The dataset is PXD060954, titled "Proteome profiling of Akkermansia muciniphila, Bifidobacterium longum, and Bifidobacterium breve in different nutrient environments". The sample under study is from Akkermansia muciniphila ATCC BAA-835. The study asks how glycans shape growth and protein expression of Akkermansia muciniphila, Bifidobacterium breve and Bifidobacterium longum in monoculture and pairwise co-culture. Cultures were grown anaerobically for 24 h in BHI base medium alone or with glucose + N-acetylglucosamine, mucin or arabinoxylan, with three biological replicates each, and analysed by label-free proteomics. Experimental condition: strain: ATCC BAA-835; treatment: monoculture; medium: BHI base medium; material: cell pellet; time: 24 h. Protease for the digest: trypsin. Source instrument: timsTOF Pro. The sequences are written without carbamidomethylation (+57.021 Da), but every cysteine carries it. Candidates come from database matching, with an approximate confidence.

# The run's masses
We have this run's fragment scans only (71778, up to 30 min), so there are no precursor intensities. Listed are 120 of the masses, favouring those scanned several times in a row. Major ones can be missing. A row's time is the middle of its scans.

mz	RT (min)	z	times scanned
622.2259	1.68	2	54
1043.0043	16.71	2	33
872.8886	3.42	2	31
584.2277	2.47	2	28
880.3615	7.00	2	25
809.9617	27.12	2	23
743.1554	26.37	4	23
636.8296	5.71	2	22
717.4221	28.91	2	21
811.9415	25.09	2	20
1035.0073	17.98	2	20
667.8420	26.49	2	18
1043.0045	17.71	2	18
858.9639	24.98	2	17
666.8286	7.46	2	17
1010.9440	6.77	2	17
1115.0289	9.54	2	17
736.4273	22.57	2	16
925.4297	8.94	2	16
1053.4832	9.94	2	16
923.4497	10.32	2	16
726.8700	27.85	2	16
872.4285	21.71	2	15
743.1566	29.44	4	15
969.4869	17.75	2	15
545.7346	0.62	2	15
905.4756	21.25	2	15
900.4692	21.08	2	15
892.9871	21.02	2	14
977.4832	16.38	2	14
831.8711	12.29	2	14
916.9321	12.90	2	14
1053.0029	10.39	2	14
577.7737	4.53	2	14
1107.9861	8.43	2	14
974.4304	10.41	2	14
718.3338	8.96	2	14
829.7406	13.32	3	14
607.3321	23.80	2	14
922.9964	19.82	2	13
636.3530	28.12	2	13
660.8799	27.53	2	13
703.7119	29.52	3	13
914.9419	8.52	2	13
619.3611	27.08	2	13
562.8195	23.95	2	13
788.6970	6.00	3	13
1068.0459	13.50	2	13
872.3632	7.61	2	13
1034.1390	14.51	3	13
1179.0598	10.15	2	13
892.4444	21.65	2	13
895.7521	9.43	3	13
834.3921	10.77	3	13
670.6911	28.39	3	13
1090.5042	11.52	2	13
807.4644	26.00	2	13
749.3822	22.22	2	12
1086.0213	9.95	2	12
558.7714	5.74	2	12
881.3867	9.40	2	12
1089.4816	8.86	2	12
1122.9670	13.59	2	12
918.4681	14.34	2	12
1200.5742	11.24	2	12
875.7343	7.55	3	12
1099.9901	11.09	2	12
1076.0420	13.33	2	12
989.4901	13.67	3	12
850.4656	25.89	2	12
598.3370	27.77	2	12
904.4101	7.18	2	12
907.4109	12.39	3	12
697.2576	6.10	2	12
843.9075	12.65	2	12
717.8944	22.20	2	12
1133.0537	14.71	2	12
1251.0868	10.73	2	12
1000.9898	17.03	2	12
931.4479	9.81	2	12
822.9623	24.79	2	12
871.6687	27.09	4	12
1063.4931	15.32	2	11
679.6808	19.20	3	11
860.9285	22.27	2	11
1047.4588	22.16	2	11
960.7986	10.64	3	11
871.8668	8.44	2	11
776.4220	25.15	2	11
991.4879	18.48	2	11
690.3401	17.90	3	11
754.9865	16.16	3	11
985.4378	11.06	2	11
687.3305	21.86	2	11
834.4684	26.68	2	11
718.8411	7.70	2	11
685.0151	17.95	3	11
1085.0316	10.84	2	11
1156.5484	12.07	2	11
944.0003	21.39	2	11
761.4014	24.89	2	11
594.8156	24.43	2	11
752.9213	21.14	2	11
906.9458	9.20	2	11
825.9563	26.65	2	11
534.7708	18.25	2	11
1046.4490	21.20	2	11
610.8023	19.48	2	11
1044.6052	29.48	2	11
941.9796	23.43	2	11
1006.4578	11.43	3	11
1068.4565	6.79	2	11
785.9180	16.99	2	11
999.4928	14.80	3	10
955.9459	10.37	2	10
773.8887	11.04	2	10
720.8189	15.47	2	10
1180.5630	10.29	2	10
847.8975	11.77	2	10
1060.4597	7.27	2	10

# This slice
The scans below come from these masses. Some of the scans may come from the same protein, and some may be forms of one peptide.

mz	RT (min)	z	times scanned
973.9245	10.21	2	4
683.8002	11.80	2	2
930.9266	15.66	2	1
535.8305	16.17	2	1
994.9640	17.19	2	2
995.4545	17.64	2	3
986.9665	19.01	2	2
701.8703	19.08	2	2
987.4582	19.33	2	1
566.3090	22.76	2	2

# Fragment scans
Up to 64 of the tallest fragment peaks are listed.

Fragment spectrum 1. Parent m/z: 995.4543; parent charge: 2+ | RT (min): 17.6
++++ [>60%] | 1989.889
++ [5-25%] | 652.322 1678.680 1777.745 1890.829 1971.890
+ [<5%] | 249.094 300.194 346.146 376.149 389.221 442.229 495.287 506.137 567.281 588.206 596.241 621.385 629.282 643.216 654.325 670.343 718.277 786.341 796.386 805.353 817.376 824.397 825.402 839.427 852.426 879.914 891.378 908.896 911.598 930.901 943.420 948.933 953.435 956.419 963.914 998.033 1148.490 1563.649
Matched peaks:
1989.89,prec
1777.75,y16
1678.68,y15
1890.83,y17
652.32,y5
1563.65,y14
817.38,b8
670.34,b7
824.40,y7
1148.49,b11-H2O
Rank 1: VLVN(+0.98)GGEM(+15.99)YGETAGCFIR (very strong)
From: cysteine-S-conjugate beta-lyase (Amuc_1798, B2UN05)

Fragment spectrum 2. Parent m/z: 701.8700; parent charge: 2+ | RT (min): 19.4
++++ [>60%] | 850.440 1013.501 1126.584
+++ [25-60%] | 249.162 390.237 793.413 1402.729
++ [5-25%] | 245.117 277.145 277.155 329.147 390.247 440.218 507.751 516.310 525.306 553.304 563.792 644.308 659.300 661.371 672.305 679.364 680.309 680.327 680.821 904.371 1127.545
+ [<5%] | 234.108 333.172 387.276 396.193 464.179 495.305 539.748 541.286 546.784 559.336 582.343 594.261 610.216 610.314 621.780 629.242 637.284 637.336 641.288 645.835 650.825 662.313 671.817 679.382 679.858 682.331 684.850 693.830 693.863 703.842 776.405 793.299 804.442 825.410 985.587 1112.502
Matched peaks:
850.44,y7
1013.50,y8
1126.58,y9
249.16,a2
390.24,b3
1402.73,prec
793.41,y6
277.16,b2
563.79,y9++
553.30,b4
525.31,a4
440.22,internal YLY
516.31,y4
661.37,y5-H2O
679.38,y5
387.28,y3
610.31,b5
776.41,y6-NH3
464.18,internal GNYE
Rank 1: LYLYGNYEIVR (very strong)
From: cysteine-S-conjugate beta-lyase (Amuc_1798, B2UN05)

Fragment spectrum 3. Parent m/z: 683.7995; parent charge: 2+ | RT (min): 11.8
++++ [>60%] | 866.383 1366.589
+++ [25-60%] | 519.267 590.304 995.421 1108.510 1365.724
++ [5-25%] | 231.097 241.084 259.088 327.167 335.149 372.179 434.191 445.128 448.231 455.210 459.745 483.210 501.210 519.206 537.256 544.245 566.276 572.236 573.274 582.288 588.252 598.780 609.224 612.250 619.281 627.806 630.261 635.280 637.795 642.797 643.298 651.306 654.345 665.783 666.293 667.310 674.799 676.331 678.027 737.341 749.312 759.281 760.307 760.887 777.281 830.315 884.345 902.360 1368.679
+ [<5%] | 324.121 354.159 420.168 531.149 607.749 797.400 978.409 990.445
Matched peaks:
1366.59,prec
866.38,y7
1108.51,y9
519.27,y4
590.30,y5
995.42,y8
737.34,y6
372.18,b3
335.15,y2
483.21,b4-H2O
448.23,y3
830.32,b7-H2O
612.25,b5-H2O
259.09,b2
674.80,prec-H2O++
619.28,y10++
573.27,y5-NH3
759.28,b6-H2O
241.08,b2-H2O
501.21,b4
630.26,b5
231.10,a2
978.41,y8-NH3
Rank 1: EELEEM(+15.99)AAICR (very strong)
From: cysteine-S-conjugate beta-lyase (Amuc_1798, B2UN05)

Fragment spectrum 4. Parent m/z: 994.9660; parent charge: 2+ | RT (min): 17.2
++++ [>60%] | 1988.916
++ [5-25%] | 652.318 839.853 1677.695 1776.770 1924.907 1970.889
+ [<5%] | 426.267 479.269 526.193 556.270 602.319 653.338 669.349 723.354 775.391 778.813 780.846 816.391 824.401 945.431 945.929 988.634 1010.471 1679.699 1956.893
Against scan 1, the neutral mass is about 0.98 Da lighter. Shared peaks include scan 1's y5 and y7. Shifted by that mass: that scan's b8 to 816.39, y15 to 1677.70, y16 to 1776.77.
Matched peaks:
1988.92,prec
1677.70,y15
1776.77,y16
652.32,y5
723.35,y6
824.40,y7
1010.47,y9
816.39,b8
426.27,b4
945.93,y17++ 13C
669.35,b7
945.43,y17++
Rank 1: VLVNGGEM(+15.99)YGETAGCFIR (very strong)
From: cysteine-S-conjugate beta-lyase (Amuc_1798, B2UN05)

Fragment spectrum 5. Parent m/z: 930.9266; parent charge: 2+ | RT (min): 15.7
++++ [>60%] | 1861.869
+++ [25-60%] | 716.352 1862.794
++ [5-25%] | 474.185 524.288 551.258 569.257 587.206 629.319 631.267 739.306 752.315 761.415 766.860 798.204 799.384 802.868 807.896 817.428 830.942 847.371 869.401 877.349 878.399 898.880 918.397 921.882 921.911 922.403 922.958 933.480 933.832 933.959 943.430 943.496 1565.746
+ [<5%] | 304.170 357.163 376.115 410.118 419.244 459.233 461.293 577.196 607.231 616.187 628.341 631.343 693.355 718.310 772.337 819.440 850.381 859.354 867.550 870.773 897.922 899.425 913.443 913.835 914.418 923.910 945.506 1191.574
Matched peaks:
716.35,y6
922.40,prec-NH3++
587.21,b6-H2O
629.32,y5
943.50,y8
918.40,b9
799.38,y15-NH3++
807.90,y15++
921.91,prec-H2O++
718.31,b7
376.12,b3
Rank 1: DMETGAIAEQVSPEEVR (strong)
From: Cation diffusion facilitator family transporter (Amuc_0710, B2UQ12)

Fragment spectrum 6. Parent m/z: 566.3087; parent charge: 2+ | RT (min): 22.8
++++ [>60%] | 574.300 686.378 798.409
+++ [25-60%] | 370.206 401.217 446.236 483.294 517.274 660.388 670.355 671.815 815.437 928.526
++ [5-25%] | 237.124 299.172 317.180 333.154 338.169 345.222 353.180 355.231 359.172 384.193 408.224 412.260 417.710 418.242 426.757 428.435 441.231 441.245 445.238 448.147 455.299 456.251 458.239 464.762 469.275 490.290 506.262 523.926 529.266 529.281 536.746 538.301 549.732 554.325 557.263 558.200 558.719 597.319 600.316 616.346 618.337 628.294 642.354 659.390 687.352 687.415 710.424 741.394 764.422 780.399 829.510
Matched peaks:
686.38,y7
574.30,b6
798.41,b8-NH3
670.36,b7-NH3
446.24,b4
815.44,b8
517.27,b5
370.21,internal AGIQ
928.53,b9
333.15,b3
557.26,b6-NH3
317.18,y3
299.17,y3-H2O
445.24,y4
418.24,a4
355.23,internal IQI
Rank 1: AFNLAGIQIAN (very strong)
From: cysteine-S-conjugate beta-lyase (Amuc_1798, B2UN05)

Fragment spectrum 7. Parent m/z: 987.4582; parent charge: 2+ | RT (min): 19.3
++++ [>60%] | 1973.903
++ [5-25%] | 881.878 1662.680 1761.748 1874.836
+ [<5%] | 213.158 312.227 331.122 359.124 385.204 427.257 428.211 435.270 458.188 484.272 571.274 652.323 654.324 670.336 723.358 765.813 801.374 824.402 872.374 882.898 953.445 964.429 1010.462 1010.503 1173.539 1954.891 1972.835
Relative to scan 1, this peptide measures about 15.99 Da lighter. Recurring here: that scan's b7, y5 and y7. Shifted by that mass: that scan's b8 to 801.37, y15 to 1662.68, y16 to 1761.75, y17 to 1874.84.
Matched peaks:
1973.90,prec
1761.75,y16
1662.68,y15
1874.84,y17
1010.46,y9
824.40,y7
723.36,y6
652.32,y5
427.26,b4
801.37,b8
670.34,b7
312.23,b3
435.27,y3
1173.54,y10
964.43,b9
872.37,y16-H2O++
953.45,y8
385.20,internal LVN(+0.98)G
484.27,b5
765.81,y14-NH3++
213.16,b2
Rank 1: VLVN(+0.98)GGEMYGETAGCFIR (very strong)
From: cysteine-S-conjugate beta-lyase (Amuc_1798, B2UN05)

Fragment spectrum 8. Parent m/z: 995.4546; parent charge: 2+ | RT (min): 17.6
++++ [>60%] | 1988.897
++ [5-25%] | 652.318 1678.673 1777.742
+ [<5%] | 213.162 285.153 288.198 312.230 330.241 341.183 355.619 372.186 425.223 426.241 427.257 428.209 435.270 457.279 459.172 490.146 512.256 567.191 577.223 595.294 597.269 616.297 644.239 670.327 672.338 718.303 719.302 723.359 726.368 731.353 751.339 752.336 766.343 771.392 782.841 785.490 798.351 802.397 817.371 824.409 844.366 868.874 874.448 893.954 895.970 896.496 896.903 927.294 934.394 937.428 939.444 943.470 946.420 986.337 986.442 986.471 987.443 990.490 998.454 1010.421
Same precursor as scan 1 and at about the same time. The peaks in common include scan 1's b7, b8, y5, y7, y15 and y16.
Matched peaks:
1777.74,y16
1678.67,y15
652.32,y5
670.33,b7
817.37,b8
986.44,prec-H2O++
435.27,y3
824.41,y7
427.26,b4
723.36,y6
595.29,y4
288.20,y2
312.23,b3
213.16,b2
Rank 1: VLVN(+0.98)GGEM(+15.99)YGETAGCFIR (very strong)
From: cysteine-S-conjugate beta-lyase (Amuc_1798, B2UN05)

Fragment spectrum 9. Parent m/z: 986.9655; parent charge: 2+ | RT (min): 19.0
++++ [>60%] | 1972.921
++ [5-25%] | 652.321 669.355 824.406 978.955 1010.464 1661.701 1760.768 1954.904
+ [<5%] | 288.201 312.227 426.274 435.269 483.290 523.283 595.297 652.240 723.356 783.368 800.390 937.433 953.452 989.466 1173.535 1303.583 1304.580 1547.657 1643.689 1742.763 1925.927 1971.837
Relative to scan 7, the neutral mass is about 0.99 Da lighter. Shared peaks include that scan's b3, y3, y5, y6, y7, y8, y9 and y10. Moved by the same mass: scan 7's b4 to 426.27, b5 to 483.29, b7 to 669.36, b8 to 800.39, y15 to 1661.70.
Matched peaks:
1972.92,prec
652.32,y5
1010.46,y9
1661.70,y15
1760.77,y16
669.36,b7
824.41,y7
1173.54,y10
800.39,b8
723.36,y6
426.27,b4
1304.58,y11
1303.58,b13-H2O
435.27,y3
953.45,y8
288.20,y2
937.43,y17++
523.28,b6-NH3
483.29,b5
1643.69,y15-H2O
783.37,b8-NH3
312.23,b3
595.30,y4
1547.66,y14
1742.76,y16-H2O
Rank 1: VLVNGGEMYGETAGCFIR (very strong)
From: cysteine-S-conjugate beta-lyase (Amuc_1798, B2UN05)

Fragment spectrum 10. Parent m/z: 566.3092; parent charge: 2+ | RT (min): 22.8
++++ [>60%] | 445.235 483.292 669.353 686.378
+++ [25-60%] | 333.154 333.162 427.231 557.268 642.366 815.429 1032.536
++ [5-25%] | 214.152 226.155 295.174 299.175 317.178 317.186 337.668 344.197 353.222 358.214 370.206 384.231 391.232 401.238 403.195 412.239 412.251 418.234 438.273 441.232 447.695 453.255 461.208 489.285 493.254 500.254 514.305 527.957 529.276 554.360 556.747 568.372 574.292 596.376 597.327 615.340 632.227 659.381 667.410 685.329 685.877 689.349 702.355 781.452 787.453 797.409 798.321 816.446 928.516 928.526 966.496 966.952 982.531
The same precursor as scan 6 and at about the same time. The peaks in common include that scan's b3, b6, b8, b9, y3, y4 and y7.
Matched peaks:
445.24,y4
686.38,y7
669.35,y7-NH3
557.27,b6-NH3
333.15,b3
815.43,b8
370.21,internal AGIQ
928.53,b9
574.29,b6
500.25,b5-NH3
797.41,b8-H2O
412.25,internal GIQI
317.18,y3
615.34,y6
982.53,b10-NH3
Rank 1: AFNLAGIQIAN (very strong)
From: cysteine-S-conjugate beta-lyase (Amuc_1798, B2UN05)

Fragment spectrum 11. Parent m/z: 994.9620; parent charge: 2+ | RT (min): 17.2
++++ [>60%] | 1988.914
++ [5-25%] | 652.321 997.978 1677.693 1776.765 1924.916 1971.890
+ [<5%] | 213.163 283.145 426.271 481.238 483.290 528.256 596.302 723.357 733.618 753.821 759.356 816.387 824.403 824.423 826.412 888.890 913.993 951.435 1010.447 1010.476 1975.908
The same precursor as scan 4 and at about the same time. Shared peaks include scan 4's b4, b8, y5, y6, y7, y9, y15 and y16.
Matched peaks:
1988.91,prec
1677.69,y15
652.32,y5
1776.77,y16
723.36,y6
824.40,y7
426.27,b4
816.39,b8
888.89,y16++
1010.48,y9
213.16,b2
483.29,b5
753.82,y13++
Rank 1: VLVNGGEM(+15.99)YGETAGCFIR (very strong)
From: cysteine-S-conjugate beta-lyase (Amuc_1798, B2UN05)

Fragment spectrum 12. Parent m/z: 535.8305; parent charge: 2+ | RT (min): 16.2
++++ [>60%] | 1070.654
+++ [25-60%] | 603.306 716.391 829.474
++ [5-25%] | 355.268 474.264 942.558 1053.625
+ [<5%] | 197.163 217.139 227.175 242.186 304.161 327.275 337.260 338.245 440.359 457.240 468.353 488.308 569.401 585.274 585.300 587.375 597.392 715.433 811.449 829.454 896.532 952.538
Matched peaks:
1070.65,prec
829.47,y7
716.39,y6
603.31,y5
942.56,y8
474.26,y4
355.27,b3
468.35,b4
440.36,a4
327.28,a3
597.39,b5
242.19,b2
337.26,b3-H2O
338.25,b3-NH3
304.16,y2
227.18,internal LL
585.30,y5-H2O
569.40,a5
457.24,y4-NH3
Rank 1: KLLLEGLER (very strong)
From: cysteine-S-conjugate beta-lyase (Amuc_1798, B2UN05)

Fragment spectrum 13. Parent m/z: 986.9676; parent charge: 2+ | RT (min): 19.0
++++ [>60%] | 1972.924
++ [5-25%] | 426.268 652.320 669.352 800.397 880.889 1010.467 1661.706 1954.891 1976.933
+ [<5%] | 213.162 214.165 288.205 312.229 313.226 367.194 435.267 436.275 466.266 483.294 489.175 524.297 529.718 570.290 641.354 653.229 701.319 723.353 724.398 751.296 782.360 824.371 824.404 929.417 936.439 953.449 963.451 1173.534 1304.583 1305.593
Same precursor as scan 9 and at about the same time. Shared peaks include that scan's y5, y6, y7, y8, y9, y10, y11 and y15.
Matched peaks:
1972.92,prec
1010.47,y9
880.89,y16++
1661.71,y15
669.35,b7
426.27,b4
800.40,b8
652.32,y5
824.40,y7
723.35,y6
963.45,b9
466.27,b5-NH3
953.45,y8
1173.53,y10
936.44,y8-NH3
435.27,y3
312.23,b3
483.29,b5
288.21,y2
1305.59,y11 13C
213.16,b2
1304.58,y11
Rank 1: VLVNGGEMYGETAGCFIR (very strong)
From: cysteine-S-conjugate beta-lyase (Amuc_1798, B2UN05)

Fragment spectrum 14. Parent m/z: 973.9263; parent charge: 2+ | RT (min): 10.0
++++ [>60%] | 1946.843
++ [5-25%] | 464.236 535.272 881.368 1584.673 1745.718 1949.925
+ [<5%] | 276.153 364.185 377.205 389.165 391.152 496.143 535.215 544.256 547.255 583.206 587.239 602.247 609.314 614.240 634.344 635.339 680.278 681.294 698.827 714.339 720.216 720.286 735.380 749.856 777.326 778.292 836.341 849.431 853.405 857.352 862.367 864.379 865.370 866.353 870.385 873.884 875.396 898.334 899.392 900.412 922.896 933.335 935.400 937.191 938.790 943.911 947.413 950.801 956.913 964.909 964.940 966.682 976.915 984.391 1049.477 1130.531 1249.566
Matched peaks: nothing assigned
Rank 1: unknown

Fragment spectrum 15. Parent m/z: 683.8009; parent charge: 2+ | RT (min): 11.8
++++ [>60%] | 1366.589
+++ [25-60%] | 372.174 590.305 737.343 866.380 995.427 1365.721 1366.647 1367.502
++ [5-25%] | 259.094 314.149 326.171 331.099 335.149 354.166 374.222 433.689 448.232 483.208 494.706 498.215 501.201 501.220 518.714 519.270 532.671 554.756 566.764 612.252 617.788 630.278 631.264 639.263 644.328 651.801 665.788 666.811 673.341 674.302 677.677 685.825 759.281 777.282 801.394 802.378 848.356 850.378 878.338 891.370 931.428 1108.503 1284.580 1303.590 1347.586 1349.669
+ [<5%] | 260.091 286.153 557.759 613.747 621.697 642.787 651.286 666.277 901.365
The same precursor as scan 3 and at about the same time. Recurring here: scan 3's y2, y3, y4, y5, y6, y7, y8 and y9.
Matched peaks:
1366.59,prec
590.31,y5
995.43,y8
866.38,y7
737.34,y6
372.17,b3
354.17,b3-H2O
519.27,y4
335.15,y2
554.76,y9++
448.23,y3
1108.50,y9
673.34,y6-CH4SO
259.09,b2
759.28,b6-H2O
651.80,prec-CH4SO++
931.43,y8-CH4SO
612.25,b5-H2O
501.22,b4
483.21,b4-H2O
433.69,y7++
498.22,y8++
777.28,b6
901.37,b8-H2O
Rank 1: EELEEM(+15.99)AAICR (very strong)
From: cysteine-S-conjugate beta-lyase (Amuc_1798, B2UN05)

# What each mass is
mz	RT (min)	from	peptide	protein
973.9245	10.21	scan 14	unknown	-
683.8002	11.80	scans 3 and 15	EELEEM(+15.99)AAICR	cysteine-S-conjugate beta-lyase (B2UN05)
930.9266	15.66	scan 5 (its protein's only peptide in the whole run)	DMETGAIAEQVSPEEVR	Cation diffusion facilitator family transporter (B2UQ12) (rests on one peptide)
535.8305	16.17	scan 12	KLLLEGLER	cysteine-S-conjugate beta-lyase (B2UN05)
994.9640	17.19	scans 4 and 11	VLVNGGEM(+15.99)YGETAGCFIR	cysteine-S-conjugate beta-lyase (B2UN05)
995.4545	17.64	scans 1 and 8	VLVN(+0.98)GGEM(+15.99)YGETAGCFIR	cysteine-S-conjugate beta-lyase (B2UN05)
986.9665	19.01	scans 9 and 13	VLVNGGEMYGETAGCFIR	cysteine-S-conjugate beta-lyase (B2UN05)
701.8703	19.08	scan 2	LYLYGNYEIVR	cysteine-S-conjugate beta-lyase (B2UN05)
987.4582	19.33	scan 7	VLVN(+0.98)GGEMYGETAGCFIR	cysteine-S-conjugate beta-lyase (B2UN05)
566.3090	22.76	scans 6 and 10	AFNLAGIQIAN	cysteine-S-conjugate beta-lyase (B2UN05)

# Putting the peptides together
- Scans 1, 2, 3, 4, 6, 7, 8, 9, 10, 11, 12, 13 and 15: 5 peptides of cysteine-S-conjugate beta-lyase (Amuc_1798, B2UN05). These scans cover residues 178-188, 233-243, 291-301, 346-363 and 371-379 of its 401 residues.